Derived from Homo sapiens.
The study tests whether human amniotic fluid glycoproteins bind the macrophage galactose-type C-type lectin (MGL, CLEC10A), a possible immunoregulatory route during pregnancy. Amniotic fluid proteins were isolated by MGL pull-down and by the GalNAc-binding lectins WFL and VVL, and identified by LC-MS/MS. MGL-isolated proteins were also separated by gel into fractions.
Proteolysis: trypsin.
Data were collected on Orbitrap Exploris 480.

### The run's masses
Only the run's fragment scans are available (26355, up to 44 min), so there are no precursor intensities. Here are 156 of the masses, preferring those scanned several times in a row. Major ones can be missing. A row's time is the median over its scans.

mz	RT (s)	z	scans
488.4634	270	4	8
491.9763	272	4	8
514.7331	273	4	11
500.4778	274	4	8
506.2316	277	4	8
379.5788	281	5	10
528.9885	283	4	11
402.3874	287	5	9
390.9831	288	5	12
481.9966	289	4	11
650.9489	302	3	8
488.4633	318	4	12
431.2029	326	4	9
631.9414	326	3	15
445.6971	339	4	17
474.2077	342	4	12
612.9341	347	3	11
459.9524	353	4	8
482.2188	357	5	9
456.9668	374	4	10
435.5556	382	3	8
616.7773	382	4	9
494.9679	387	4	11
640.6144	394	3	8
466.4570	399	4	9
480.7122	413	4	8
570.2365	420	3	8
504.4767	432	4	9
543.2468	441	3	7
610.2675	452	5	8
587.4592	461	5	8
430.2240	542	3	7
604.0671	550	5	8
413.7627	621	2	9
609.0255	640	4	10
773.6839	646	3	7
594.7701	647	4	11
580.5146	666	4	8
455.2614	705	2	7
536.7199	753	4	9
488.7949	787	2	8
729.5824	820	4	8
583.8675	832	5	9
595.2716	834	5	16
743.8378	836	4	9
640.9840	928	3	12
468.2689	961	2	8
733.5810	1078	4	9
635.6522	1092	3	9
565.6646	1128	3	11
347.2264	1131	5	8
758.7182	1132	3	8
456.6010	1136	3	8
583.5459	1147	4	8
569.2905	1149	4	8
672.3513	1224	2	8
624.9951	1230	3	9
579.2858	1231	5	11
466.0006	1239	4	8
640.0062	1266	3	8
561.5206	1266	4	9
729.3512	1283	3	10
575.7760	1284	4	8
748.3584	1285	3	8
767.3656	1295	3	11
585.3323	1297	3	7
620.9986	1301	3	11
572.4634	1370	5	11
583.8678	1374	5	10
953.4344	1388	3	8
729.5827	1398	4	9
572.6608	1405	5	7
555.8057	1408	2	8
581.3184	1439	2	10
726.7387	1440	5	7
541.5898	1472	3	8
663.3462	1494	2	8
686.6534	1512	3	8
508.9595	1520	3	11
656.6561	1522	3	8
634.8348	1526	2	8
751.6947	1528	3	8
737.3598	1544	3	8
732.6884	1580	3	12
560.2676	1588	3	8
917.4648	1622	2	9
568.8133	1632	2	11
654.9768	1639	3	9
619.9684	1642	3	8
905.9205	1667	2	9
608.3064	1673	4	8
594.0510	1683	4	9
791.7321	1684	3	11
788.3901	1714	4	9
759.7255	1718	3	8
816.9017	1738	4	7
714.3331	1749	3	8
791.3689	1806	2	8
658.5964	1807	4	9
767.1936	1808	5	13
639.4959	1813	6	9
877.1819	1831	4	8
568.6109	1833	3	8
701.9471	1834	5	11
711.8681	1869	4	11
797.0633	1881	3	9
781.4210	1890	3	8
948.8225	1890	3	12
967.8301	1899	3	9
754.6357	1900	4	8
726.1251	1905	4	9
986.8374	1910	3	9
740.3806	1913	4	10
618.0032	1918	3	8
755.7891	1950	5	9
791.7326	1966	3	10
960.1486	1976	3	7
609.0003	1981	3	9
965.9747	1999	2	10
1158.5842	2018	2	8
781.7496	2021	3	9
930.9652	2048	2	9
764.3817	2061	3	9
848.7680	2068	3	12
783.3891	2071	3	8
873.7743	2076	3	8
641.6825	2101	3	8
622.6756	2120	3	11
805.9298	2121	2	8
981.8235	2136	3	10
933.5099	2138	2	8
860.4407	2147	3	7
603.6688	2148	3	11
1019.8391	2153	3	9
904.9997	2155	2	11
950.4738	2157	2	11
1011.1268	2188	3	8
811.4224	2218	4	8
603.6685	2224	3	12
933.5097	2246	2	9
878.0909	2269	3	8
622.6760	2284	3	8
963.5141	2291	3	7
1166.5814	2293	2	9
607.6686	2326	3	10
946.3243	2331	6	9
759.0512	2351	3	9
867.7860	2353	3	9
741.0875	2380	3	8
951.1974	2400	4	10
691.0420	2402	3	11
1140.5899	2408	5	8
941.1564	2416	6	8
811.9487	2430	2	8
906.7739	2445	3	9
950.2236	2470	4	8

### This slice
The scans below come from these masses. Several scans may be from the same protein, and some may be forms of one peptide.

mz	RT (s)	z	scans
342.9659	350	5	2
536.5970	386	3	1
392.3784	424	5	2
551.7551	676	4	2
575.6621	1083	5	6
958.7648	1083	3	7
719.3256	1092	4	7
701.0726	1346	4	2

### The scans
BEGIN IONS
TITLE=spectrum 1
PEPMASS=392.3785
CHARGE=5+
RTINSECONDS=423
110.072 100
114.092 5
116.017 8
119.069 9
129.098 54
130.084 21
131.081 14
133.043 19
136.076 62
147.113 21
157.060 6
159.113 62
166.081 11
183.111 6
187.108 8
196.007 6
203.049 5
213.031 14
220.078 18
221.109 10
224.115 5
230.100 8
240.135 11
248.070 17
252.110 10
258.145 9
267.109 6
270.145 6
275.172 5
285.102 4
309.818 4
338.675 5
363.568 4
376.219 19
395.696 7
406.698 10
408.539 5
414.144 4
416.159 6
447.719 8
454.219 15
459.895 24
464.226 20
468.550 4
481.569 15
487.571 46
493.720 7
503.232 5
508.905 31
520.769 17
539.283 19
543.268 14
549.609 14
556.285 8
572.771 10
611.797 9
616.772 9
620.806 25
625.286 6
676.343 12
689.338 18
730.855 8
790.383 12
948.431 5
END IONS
Matches:
1. SC(cam)SVM(ox)HEALHNHYTQK [high, 99%]
From: Immunoglobulin gamma-1 heavy chain (P0DOX5) (or a close relative)
Interpreted peaks: {"110.072": "H immonium", "133.043": "C(cam) immonium", "136.076": "Y immonium", "147.113": "y1", "159.113": "int SV-CO", "187.108": "int SV", "220.078": "a2", "224.115": "int HN-CO", "248.070": "b2", "252.110": "int HN", "258.145": "y2-NH3", "267.109": "int HE", "270.145": "y4 2+", "275.172": "y2", "285.102": "int M(ox)H", "309.818": "y7 3+", "338.675": "y5 2+", "376.219": "y3", "395.696": "y6 2+", "414.144": "int M(ox)HE", "416.159": "b4-H2O", "459.895": "y11 3+", "464.226": "y7 2+", "508.905": "y12 3+", "520.769": "y8 2+", "539.283": "y4", "556.285": "y9 2+", "611.797": "y10-H2O 2+", "620.806": "y10 2+", "676.343": "y5", "689.338": "y11 2+", "790.383": "y6"}

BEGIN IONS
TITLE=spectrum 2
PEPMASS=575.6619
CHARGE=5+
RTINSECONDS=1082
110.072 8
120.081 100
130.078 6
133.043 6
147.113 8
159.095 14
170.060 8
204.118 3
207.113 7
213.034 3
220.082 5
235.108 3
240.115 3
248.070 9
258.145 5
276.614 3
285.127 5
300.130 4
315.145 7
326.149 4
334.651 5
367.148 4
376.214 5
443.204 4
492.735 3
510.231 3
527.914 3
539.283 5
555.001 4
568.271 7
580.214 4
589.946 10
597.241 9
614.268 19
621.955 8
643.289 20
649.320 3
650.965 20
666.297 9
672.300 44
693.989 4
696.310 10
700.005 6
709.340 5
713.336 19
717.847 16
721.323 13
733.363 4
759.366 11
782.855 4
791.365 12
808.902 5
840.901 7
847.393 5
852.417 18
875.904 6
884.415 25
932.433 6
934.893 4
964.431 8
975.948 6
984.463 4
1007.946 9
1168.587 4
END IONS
Matches:
1. WQQGNVFSC(cam)SVM(ox)HEALHNH(cam)YTQK [fairly high, 85%]
From: Immunoglobulin gamma-1 heavy chain (P0DOX5) (or a close relative)
Interpreted peaks: {"110.072": "H immonium", "120.081": "F immonium", "133.043": "C(cam) immonium", "147.113": "y1", "207.113": "int FS-CO", "235.108": "int FS", "248.070": "int SC(cam)", "258.145": "y2-NH3", "300.130": "int QGN", "315.145": "b2", "443.204": "b3", "492.735": "y7 2+", "527.914": "y12 3+", "539.283": "y4", "589.946": "y14 3+", "597.241": "b5-NH3", "614.268": "b5", "643.289": "y15 3+", "649.320": "y10 2+", "672.300": "y16 3+", "696.310": "b6-NH3", "709.340": "y11-NH3 2+", "713.336": "b6", "717.847": "y11 2+", "721.323": "y17 3+", "733.363": "y5", "759.366": "y12-CH4SO 2+", "782.855": "y12-NH3 2+", "791.365": "y12 2+", "808.902": "y13-CH4SO 2+", "840.901": "y13 2+", "852.417": "y14-CH4SO 2+", "875.904": "y14-NH3 2+", "884.415": "y14 2+", "932.433": "y15-CH4SO 2+", "964.431": "y15 2+", "975.948": "y16-CH4SO 2+", "984.463": "y7", "1007.946": "y16 2+", "1168.587": "y9"}

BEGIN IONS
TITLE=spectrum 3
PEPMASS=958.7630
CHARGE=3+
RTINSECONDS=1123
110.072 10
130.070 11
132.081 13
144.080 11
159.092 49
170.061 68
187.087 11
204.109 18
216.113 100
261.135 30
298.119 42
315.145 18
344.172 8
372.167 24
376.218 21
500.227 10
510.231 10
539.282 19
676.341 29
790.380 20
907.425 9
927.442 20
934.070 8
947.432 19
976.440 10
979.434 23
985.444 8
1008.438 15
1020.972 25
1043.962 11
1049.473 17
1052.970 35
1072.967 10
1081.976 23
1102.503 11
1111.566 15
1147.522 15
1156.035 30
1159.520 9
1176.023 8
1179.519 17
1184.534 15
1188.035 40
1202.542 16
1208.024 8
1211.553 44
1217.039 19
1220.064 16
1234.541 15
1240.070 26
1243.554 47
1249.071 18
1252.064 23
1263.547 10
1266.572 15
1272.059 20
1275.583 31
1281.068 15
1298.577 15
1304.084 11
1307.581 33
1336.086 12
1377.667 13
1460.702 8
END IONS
Matches:
1. (cam)-WQQGNVFSC(cam)SVM(ox)HEALHNHYTQK [very low, 25%]
From: Immunoglobulin gamma-1 heavy chain (P0DOX5) (or a close relative), if the peptide is right
Interpreted peaks: {"110.072": "H immonium", "159.092": "W immonium", "216.113": "a1", "344.172": "a2", "372.167": "b2", "376.218": "y3", "500.227": "b3", "539.282": "y4", "676.341": "y5", "790.380": "y6", "927.442": "y7", "947.432": "y16-CH4SO 2+", "979.434": "y16 2+", "1020.972": "y17-CH4SO 2+", "1043.962": "y17-H2O 2+", "1052.970": "y17 2+", "1102.503": "y18 2+", "1111.566": "y9", "1156.035": "y20-CH4SO 2+", "1159.520": "y19 2+", "1179.519": "y20-NH3 2+", "1188.035": "y20 2+", "1220.064": "y21-CH4SO 2+", "1243.554": "y21-NH3 2+", "1252.064": "y21 2+", "1307.581": "y22-NH3 2+", "1377.667": "y11", "1460.702": "y12-CH4SO"}

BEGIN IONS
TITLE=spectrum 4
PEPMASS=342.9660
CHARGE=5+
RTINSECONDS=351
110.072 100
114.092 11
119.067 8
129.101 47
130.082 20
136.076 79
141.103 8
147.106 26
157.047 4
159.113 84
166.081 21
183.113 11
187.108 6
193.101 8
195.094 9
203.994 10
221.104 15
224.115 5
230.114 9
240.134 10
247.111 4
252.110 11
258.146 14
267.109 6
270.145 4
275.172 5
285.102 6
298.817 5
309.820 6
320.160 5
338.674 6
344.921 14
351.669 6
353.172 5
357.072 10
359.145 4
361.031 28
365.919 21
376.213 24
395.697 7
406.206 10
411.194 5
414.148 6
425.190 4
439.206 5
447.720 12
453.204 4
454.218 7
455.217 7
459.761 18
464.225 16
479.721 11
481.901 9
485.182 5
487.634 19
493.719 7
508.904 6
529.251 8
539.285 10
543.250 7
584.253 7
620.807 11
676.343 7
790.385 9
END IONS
Compared with scan 1, this peptide measures about 247.06 Da lighter. Recurring here: that scan's y5, y5 2+, y6, y6 2+, y7 2+, y7 3+, y10 2+ and y12 3+.
Matches:
1. SVM(ox)HEALHNHYTQK [high, 98%]
From: Immunoglobulin gamma-1 heavy chain (P0DOX5) (or a close relative)
Interpreted peaks: {"110.072": "H immonium", "129.101": "y1-H2O", "136.076": "Y immonium", "159.113": "a2", "187.108": "b2", "224.115": "int HN-CO", "230.114": "int TQ", "247.111": "int VM(ox)", "252.110": "int HN", "258.146": "y2-NH3", "267.109": "int HE", "270.145": "y4 2+", "275.172": "y2", "285.102": "int M(ox)H", "309.820": "y7 3+", "338.674": "y5 2+", "395.697": "y6 2+", "414.148": "int M(ox)HE", "455.217": "y7-H2O 2+", "464.225": "y7 2+", "485.182": "int M(ox)HEA", "508.904": "y12 3+", "539.285": "y4", "620.807": "y10 2+", "676.343": "y5", "790.385": "y6"}

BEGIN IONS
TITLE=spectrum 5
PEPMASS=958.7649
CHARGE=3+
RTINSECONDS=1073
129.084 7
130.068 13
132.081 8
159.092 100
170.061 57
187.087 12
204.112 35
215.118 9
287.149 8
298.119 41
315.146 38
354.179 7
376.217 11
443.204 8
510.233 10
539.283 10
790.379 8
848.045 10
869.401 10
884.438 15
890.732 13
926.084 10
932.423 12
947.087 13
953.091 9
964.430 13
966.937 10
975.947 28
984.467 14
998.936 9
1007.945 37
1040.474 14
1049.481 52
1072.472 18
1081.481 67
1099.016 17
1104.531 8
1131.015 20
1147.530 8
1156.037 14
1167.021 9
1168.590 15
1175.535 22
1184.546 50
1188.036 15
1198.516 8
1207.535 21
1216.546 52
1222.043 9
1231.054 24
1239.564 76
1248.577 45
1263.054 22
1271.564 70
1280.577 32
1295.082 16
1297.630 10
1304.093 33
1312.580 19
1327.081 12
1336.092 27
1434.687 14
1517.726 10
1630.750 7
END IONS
The same neutral mass as scan 2, in a different charge state and at about the same time. A modification may sit on another residue here, which would move the fragments between the two sites. The peaks in common include that scan's b2, b3, y4, y7, y9, y15 2+ and y16 2+.
Matches:
1. WQQGNVFSC(cam)SVM(ox)HEALH(cam)NHYTQK [medium, 80%]
2. WQQGNVFSC(cam)SVM(ox)HEALHNH(cam)YTQK [very low, 10%]
Localization is not certain.
From: Immunoglobulin gamma-1 heavy chain (P0DOX5) (or a close relative)
Interpreted peaks, taking the likeliest candidate: {"159.092": "W immonium", "287.149": "a2", "298.119": "b2-NH3", "315.146": "b2", "376.217": "y3", "443.204": "b3", "539.283": "y4", "790.379": "y6", "953.091": "precursor-NH3 3+", "964.430": "y15 2+", "975.947": "y16-CH4SO 2+", "984.467": "y7", "998.936": "y16-H2O 2+", "1007.945": "y16 2+", "1049.481": "y17-CH4SO 2+", "1072.472": "y17-H2O 2+", "1081.481": "y17 2+", "1099.016": "y18-CH4SO 2+", "1131.015": "y18 2+", "1156.037": "y19-CH4SO 2+", "1168.590": "y9", "1184.546": "y20-CH4SO 2+", "1188.036": "y19 2+", "1207.535": "y20-H2O 2+", "1216.546": "y20 2+", "1248.577": "y21-CH4SO 2+", "1271.564": "y21-H2O 2+", "1280.577": "y21 2+", "1297.630": "y10", "1336.092": "y22-NH3 2+", "1434.687": "y11", "1517.726": "y12-CH4SO"}

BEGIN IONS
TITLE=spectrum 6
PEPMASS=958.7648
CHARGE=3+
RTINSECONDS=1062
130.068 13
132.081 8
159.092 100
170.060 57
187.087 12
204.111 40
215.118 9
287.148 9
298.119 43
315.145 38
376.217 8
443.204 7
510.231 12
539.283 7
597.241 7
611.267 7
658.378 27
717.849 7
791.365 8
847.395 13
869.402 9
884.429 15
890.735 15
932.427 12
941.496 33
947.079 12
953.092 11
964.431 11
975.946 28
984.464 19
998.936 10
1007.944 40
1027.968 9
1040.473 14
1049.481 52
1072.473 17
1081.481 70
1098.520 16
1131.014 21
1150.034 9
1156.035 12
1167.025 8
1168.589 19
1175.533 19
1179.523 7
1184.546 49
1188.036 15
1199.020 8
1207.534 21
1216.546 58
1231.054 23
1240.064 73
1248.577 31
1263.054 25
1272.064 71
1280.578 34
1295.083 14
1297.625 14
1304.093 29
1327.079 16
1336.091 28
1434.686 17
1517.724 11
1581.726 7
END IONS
Same neutral mass as scan 2, at another charge and at about the same time. Recurring here: scan 2's b3, y4, y7, y9, y11 2+, y12 2+, y15 2+ and y16 2+.
Matches:
1. WQQGNVFSC(cam)SVM(ox)HEALHNH(cam)YTQK [medium, 65%]
2. WQQGNVFSC(cam)SVM(ox)HEALH(cam)NHYTQK [very low, 5%]
Localization is not certain.
From: Immunoglobulin gamma-1 heavy chain (P0DOX5) (or a close relative), if the peptide is right
Interpreted peaks, taking the likeliest candidate: {"159.092": "W immonium", "287.148": "a2", "298.119": "b2-NH3", "315.145": "b2", "376.217": "y3", "443.204": "b3", "539.283": "y4", "597.241": "b5-NH3", "717.849": "y11 2+", "791.365": "y12 2+", "932.427": "y15-CH4SO 2+", "953.092": "precursor-NH3 3+", "964.431": "y15 2+", "975.946": "y16-CH4SO 2+", "984.464": "y7", "998.936": "y16-H2O 2+", "1007.944": "y16 2+", "1049.481": "y17-CH4SO 2+", "1072.473": "y17-H2O 2+", "1081.481": "y17 2+", "1131.014": "y18 2+", "1156.035": "y19-CH4SO 2+", "1168.589": "y9", "1179.523": "y19-NH3 2+", "1184.546": "y20-CH4SO 2+", "1188.036": "y19 2+", "1207.534": "y20-H2O 2+", "1216.546": "y20 2+", "1248.577": "y21-CH4SO 2+", "1272.064": "y21-NH3 2+", "1280.578": "y21 2+", "1297.625": "y10", "1336.091": "y22-NH3 2+", "1434.686": "y11", "1517.724": "y12-CH4SO", "1581.726": "y12"}

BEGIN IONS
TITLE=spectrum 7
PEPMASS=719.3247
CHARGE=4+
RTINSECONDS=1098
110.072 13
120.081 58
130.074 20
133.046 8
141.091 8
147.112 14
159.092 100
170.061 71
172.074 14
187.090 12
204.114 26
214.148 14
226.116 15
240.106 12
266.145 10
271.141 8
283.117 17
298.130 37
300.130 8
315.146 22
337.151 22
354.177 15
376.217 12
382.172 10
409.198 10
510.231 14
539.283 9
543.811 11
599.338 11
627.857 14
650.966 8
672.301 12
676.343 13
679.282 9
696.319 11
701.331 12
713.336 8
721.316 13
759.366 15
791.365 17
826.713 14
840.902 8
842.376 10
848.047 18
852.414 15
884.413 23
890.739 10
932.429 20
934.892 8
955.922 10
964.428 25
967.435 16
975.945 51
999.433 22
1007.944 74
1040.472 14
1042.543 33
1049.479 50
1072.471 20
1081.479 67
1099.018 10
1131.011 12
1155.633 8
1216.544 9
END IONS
The same neutral mass as scan 2, at another charge and at about the same time. A modification may sit on another residue here, which would move the fragments between the two sites. Recurring here: that scan's y4, y12 2+, y13 2+, y14 2+, y15 2+, y16 2+, y16 3+ and y17 3+.
Matches:
1. WQQGNVFSC(cam)SVM(ox)HEALH(cam)NHYTQK [low, 50%]
2. WQQGNVFSC(cam)SVM(ox)H(cam)EALHNHYTQK [very low, 10%]
3. WQQGNVFSC(cam)SVM(ox)HEALHNH(cam)YTQK [very low, 5%]
Localization is not certain.
From: Immunoglobulin gamma-1 heavy chain (P0DOX5) (or a close relative), if the peptide is right
Interpreted peaks, taking the likeliest candidate: {"110.072": "H immonium", "120.081": "F immonium", "147.112": "y1", "159.092": "W immonium", "226.116": "y5 3+", "271.141": "int GNV", "300.130": "int QGN", "315.146": "b2", "376.217": "y3", "539.283": "y4", "672.301": "y16 3+", "676.343": "y5", "696.319": "b6-NH3", "713.336": "b6", "721.316": "y17 3+", "759.366": "y12-CH4SO 2+", "791.365": "y12 2+", "840.902": "y13 2+", "852.414": "y14-CH4SO 2+", "884.413": "y14 2+", "932.429": "y15-CH4SO 2+", "955.922": "y15-NH3 2+", "964.428": "y15 2+", "967.435": "y7-NH3", "975.945": "y16-CH4SO 2+", "999.433": "y16-NH3 2+", "1007.944": "y16 2+", "1049.479": "y17-CH4SO 2+", "1072.471": "y17-H2O 2+", "1081.479": "y17 2+", "1099.018": "y18-CH4SO 2+", "1131.011": "y18 2+", "1216.544": "y20 2+"}

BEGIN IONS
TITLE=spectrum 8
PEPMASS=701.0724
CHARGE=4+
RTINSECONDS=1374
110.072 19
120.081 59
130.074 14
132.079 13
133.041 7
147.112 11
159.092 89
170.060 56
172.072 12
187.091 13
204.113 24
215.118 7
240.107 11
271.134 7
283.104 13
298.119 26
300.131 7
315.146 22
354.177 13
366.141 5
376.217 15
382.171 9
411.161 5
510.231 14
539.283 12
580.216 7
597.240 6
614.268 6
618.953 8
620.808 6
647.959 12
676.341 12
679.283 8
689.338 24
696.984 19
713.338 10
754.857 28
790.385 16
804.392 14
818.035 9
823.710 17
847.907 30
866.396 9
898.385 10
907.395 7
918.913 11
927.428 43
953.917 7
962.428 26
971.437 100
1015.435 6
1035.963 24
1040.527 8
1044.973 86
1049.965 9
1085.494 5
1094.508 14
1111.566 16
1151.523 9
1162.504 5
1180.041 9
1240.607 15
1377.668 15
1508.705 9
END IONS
Relative to scan 2, this peptide measures about 73.01 Da lighter. Shared peaks include that scan's b2, b5, b6, y1 and y4. Moved by the same mass, divided by the ion's charge: that scan's y12 2+ to 754.857, y13 2+ to 804.392, y14 2+ to 847.907, y15 3+ to 618.953, y16 2+ to 971.437.
Matches:
1. WQQGNVFSC(cam)SVMHEALHNHYTQK [high, 99%]
From: Immunoglobulin gamma-1 heavy chain (P0DOX5) (or a close relative)
Interpreted peaks: {"110.072": "H immonium", "120.081": "F immonium", "147.112": "y1", "159.092": "W immonium", "172.072": "int GN", "298.119": "b2-NH3", "300.131": "int QGN", "315.146": "b2", "376.217": "y3", "539.283": "y4", "597.240": "b5-NH3", "614.268": "b5", "618.953": "y15 3+", "620.808": "y10 2+", "647.959": "y16 3+", "676.341": "y5", "689.338": "y11 2+", "696.984": "y17 3+", "713.338": "b6", "754.857": "y12 2+", "790.385": "y6", "804.392": "y13 2+", "847.907": "y14 2+", "918.913": "y15-H2O 2+", "962.428": "y16-H2O 2+", "971.437": "y16 2+", "1035.963": "y17-H2O 2+", "1040.527": "y8", "1044.973": "y17 2+", "1085.494": "y18-H2O 2+", "1094.508": "y18 2+", "1111.566": "y9", "1151.523": "y19 2+", "1180.041": "y20 2+", "1240.607": "y10", "1377.668": "y11", "1508.705": "y12"}

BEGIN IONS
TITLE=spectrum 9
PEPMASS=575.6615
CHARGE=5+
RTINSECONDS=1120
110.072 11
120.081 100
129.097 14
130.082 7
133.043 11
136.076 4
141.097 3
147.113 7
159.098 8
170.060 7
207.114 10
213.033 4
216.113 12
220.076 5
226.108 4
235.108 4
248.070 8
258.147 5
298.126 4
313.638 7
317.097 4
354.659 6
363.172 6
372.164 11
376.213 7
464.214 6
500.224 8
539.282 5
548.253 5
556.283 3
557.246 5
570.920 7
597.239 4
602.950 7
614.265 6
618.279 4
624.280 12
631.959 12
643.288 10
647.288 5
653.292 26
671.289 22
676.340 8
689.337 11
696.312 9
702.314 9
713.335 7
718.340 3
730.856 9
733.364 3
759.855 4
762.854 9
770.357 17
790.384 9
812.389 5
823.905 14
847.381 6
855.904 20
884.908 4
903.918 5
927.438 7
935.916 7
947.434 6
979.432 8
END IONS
Relative to scan 8, this peptide measures about 73.01 Da heavier. The peaks in common include that scan's y1, y4, y5, y6 and y11 2+.
Matches:
1. (cam)-WQQGNVFSC(cam)SVM(ox)HEALHNHYTQK [medium, 75%]
From: Immunoglobulin gamma-1 heavy chain (P0DOX5) (or a close relative), if the peptide is right
Interpreted peaks: {"110.072": "H immonium", "120.081": "F immonium", "133.043": "C(cam) immonium", "136.076": "Y immonium", "147.113": "y1", "207.114": "int FS-CO", "216.113": "a1", "220.076": "int SC(cam)-CO", "235.108": "int FS", "248.070": "int SC(cam)", "258.147": "y2-NH3", "372.164": "b2", "500.224": "b3", "539.282": "y4", "556.283": "y9 2+", "557.246": "b4", "624.280": "y15 3+", "653.292": "y16 3+", "671.289": "b5", "676.340": "y5", "689.337": "y11 2+", "702.314": "y17 3+", "730.856": "y12-CH4SO 2+", "762.854": "y12 2+", "770.357": "b6", "790.384": "y6", "812.389": "y13 2+", "823.905": "y14-CH4SO 2+", "847.381": "y14-NH3 2+", "855.904": "y14 2+", "903.918": "y15-CH4SO 2+", "927.438": "y7", "935.916": "y15 2+", "947.434": "y16-CH4SO 2+", "979.432": "y16 2+"}

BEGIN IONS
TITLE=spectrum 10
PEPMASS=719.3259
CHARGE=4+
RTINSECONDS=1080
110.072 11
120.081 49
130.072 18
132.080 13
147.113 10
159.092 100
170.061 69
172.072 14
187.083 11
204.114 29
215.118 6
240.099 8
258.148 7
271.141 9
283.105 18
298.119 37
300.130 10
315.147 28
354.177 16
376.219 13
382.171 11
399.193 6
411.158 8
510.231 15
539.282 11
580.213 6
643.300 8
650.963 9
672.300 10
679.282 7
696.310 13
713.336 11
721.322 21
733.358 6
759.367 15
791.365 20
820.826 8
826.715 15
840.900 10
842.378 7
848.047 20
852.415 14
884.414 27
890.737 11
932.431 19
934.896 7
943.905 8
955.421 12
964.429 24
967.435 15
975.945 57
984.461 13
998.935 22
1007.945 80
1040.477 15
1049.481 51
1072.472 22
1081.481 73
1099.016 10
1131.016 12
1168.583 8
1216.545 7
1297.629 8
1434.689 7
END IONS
The same neutral mass as scan 2, in a different charge state and at about the same time. Recurring here: scan 2's y9, y12 2+, y13 2+, y14 2+, y15 2+, y16 2+, y16 3+ and y17 3+.
Matches:
1. WQQGNVFSC(cam)SVM(ox)HEALHNH(cam)YTQK [medium, 75%]
2. WQQGNVFSC(cam)SVM(ox)HEALH(cam)NHYTQK [very low, 10%]
Localization is not certain.
From: Immunoglobulin gamma-1 heavy chain (P0DOX5) (or a close relative)
Interpreted peaks, taking the likeliest candidate: {"110.072": "H immonium", "120.081": "F immonium", "147.113": "y1", "159.092": "W immonium", "172.072": "int GN", "258.148": "y2-NH3", "271.141": "int GNV", "298.119": "b2-NH3", "300.130": "int QGN", "315.147": "b2", "376.219": "y3", "539.282": "y4", "672.300": "y16 3+", "696.310": "b6-NH3", "713.336": "b6", "721.322": "y17 3+", "733.358": "y5", "759.367": "y12-CH4SO 2+", "791.365": "y12 2+", "840.900": "y13 2+", "852.415": "y14-CH4SO 2+", "884.414": "y14 2+", "932.431": "y15-CH4SO 2+", "955.421": "y15-H2O 2+", "964.429": "y15 2+", "967.435": "y7-NH3", "975.945": "y16-CH4SO 2+", "984.461": "y7", "998.935": "y16-H2O 2+", "1007.945": "y16 2+", "1049.481": "y17-CH4SO 2+", "1072.472": "y17-H2O 2+", "1081.481": "y17 2+", "1099.016": "y18-CH4SO 2+", "1131.016": "y18 2+", "1168.583": "y9", "1216.545": "y20 2+", "1297.629": "y10", "1434.689": "y11"}

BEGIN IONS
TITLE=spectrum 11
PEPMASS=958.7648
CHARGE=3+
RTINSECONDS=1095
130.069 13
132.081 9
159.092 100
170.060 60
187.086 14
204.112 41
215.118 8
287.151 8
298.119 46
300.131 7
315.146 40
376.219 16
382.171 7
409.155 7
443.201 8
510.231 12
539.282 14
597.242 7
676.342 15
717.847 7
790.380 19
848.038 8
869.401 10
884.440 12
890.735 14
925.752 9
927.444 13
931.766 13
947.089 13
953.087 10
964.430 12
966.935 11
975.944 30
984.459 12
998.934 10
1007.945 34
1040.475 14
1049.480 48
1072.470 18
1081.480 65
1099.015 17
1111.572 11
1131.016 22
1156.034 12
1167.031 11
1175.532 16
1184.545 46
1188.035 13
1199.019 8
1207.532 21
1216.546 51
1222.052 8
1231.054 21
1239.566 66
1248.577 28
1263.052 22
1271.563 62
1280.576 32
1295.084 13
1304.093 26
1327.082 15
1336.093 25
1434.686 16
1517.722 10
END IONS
Same neutral mass as scan 2, in a different charge state and at about the same time. A modification may sit on another residue here, which would move the fragments between the two sites. The peaks in common include scan 2's b2, b3, y4, y11 2+, y15 2+ and y16 2+.
Matches:
1. WQQGNVFSC(cam)SVM(ox)H(cam)EALHNHYTQK [low, 55%]
2. WQQGNVFSC(cam)SVM(ox)HE(cam)ALHNHYTQK [very low, 15%]
Localization is not certain.
From: Immunoglobulin gamma-1 heavy chain (P0DOX5) (or a close relative), if the peptide is right
Interpreted peaks, taking the likeliest candidate: {"159.092": "W immonium", "287.151": "a2", "298.119": "b2-NH3", "300.131": "int QGN", "315.146": "b2", "376.219": "y3", "443.201": "b3", "539.282": "y4", "597.242": "b5-NH3", "676.342": "y5", "717.847": "y11 2+", "790.380": "y6", "927.444": "y7", "953.087": "precursor-NH3 3+", "964.430": "y15 2+", "975.944": "y16-CH4SO 2+", "998.934": "y16-H2O 2+", "1007.945": "y16 2+", "1049.480": "y17-CH4SO 2+", "1072.470": "y17-H2O 2+", "1081.480": "y17 2+", "1099.015": "y18-CH4SO 2+", "1111.572": "y9", "1131.016": "y18 2+", "1156.034": "y19-CH4SO 2+", "1184.545": "y20-CH4SO 2+", "1188.035": "y19 2+", "1207.532": "y20-H2O 2+", "1216.546": "y20 2+", "1248.577": "y21-CH4SO 2+", "1271.563": "y21-H2O 2+", "1280.576": "y21 2+", "1336.093": "y22-NH3 2+", "1434.686": "y11", "1517.722": "y12-CH4SO"}

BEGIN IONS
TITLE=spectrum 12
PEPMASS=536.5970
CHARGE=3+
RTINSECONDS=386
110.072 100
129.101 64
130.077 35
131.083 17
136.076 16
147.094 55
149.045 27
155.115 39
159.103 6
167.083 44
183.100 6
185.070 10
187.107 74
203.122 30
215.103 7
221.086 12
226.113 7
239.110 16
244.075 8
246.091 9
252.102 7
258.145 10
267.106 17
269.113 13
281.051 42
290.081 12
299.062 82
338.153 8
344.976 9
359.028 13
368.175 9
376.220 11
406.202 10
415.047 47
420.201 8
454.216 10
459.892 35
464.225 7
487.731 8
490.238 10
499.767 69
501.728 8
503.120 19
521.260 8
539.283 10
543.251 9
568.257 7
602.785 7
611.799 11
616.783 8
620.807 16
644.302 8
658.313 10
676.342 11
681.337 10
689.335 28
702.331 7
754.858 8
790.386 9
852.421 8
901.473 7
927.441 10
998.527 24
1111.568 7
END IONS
Against scan 8, the neutral mass is about 1193.49 Da lighter. Shared peaks include scan 8's y3, y4, y5, y6, y9, y10 2+, y11 2+ and y12 2+.
Matches:
1. VMHEALHNHYTQK [high, 99%]
From: Immunoglobulin gamma-1 heavy chain (P0DOX5) (or a close relative)
Interpreted peaks: {"110.072": "H immonium", "129.101": "y1-H2O", "136.076": "Y immonium", "203.122": "a2", "258.145": "y2-NH3", "368.175": "b3", "376.220": "y3", "459.892": "y11 3+", "464.225": "y7 2+", "539.283": "y4", "568.257": "b5", "611.799": "y10-H2O 2+", "616.783": "b10 2+", "620.807": "y10 2+", "658.313": "b11-H2O 2+", "676.342": "y5", "681.337": "b6", "689.335": "y11 2+", "754.858": "y12 2+", "790.386": "y6", "927.441": "y7", "1111.568": "y9"}

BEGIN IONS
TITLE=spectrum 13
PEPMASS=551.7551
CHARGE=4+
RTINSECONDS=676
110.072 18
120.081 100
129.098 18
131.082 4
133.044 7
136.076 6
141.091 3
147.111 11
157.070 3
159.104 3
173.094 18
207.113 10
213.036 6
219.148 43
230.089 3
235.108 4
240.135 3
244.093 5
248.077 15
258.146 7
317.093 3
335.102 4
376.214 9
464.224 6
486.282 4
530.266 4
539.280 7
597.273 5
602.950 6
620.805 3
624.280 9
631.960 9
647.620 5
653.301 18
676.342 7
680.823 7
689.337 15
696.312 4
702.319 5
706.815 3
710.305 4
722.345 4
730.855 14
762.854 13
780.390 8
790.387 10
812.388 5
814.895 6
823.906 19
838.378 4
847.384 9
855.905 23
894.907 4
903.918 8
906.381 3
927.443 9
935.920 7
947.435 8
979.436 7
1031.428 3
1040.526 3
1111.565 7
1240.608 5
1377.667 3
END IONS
Compared with scan 1, the neutral mass is about 246.14 Da heavier. The peaks in common include scan 1's y1, y4, y5, y6, y7 2+, y10 2+ and y11 2+.
Matches:
1. VFSC(cam)SVM(ox)HEALHNHYTQK [high, 99%]
From: Immunoglobulin gamma-1 heavy chain (P0DOX5) (or a close relative)
Interpreted peaks: {"110.072": "H immonium", "120.081": "F immonium", "133.044": "C(cam) immonium", "136.076": "Y immonium", "147.111": "y1", "207.113": "int FS-CO", "219.148": "a2", "235.108": "int FS", "258.146": "y2-NH3", "317.093": "int SC(cam)S-H2O", "335.102": "int SC(cam)S", "464.224": "y7 2+", "539.280": "y4", "620.805": "y10 2+", "624.280": "y15 3+", "676.342": "y5", "680.823": "y11-NH3 2+", "689.337": "y11 2+", "702.319": "y17 3+", "730.855": "y12-CH4SO 2+", "762.854": "y12 2+", "780.390": "y13-CH4SO 2+", "790.387": "y6", "812.388": "y13 2+", "823.906": "y14-CH4SO 2+", "847.384": "y14-NH3 2+", "855.905": "y14 2+", "903.918": "y15-CH4SO 2+", "906.381": "b15-NH3 2+", "927.443": "y7", "935.920": "y15 2+", "947.435": "y16-CH4SO 2+", "979.436": "y16 2+", "1040.526": "y8", "1111.565": "y9", "1240.608": "y10", "1377.667": "y11"}

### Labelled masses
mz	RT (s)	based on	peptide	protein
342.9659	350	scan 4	SVM(ox)HEALHNHYTQK	Immunoglobulin gamma-1 heavy chain (P0DOX5) (or a close relative)
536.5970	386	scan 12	VMHEALHNHYTQK	Immunoglobulin gamma-1 heavy chain (P0DOX5) (or a close relative)
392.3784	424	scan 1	SC(cam)SVM(ox)HEALHNHYTQK	Immunoglobulin gamma-1 heavy chain (P0DOX5) (or a close relative)
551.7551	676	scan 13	VFSC(cam)SVM(ox)HEALHNHYTQK	Immunoglobulin gamma-1 heavy chain (P0DOX5) (or a close relative)
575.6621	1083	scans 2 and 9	WQQGNVFSC(cam)SVM(ox)HEALHNH(cam)YTQK	Immunoglobulin gamma-1 heavy chain (P0DOX5) (or a close relative)
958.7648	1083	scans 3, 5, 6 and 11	WQQGNVFSC(cam)SVM(ox)HEALH(cam)NHYTQK (site uncertain)	Immunoglobulin gamma-1 heavy chain (P0DOX5) (or a close relative)
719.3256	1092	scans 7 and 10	WQQGNVFSC(cam)SVM(ox)HEALHNH(cam)YTQK (site uncertain)	Immunoglobulin gamma-1 heavy chain (P0DOX5) (or a close relative)
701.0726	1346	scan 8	WQQGNVFSC(cam)SVMHEALHNHYTQK	Immunoglobulin gamma-1 heavy chain (P0DOX5) (or a close relative)

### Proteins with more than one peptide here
- Scans 1, 2, 4, 5, 8, 10, 12 and 13: 5 peptides of Immunoglobulin gamma-1 heavy chain (P0DOX5). These scans cover residues 419-441 of its 449 residues. Each could also come from a close relative. Scans 3, 6, 7, 9 and 11 may belong here too.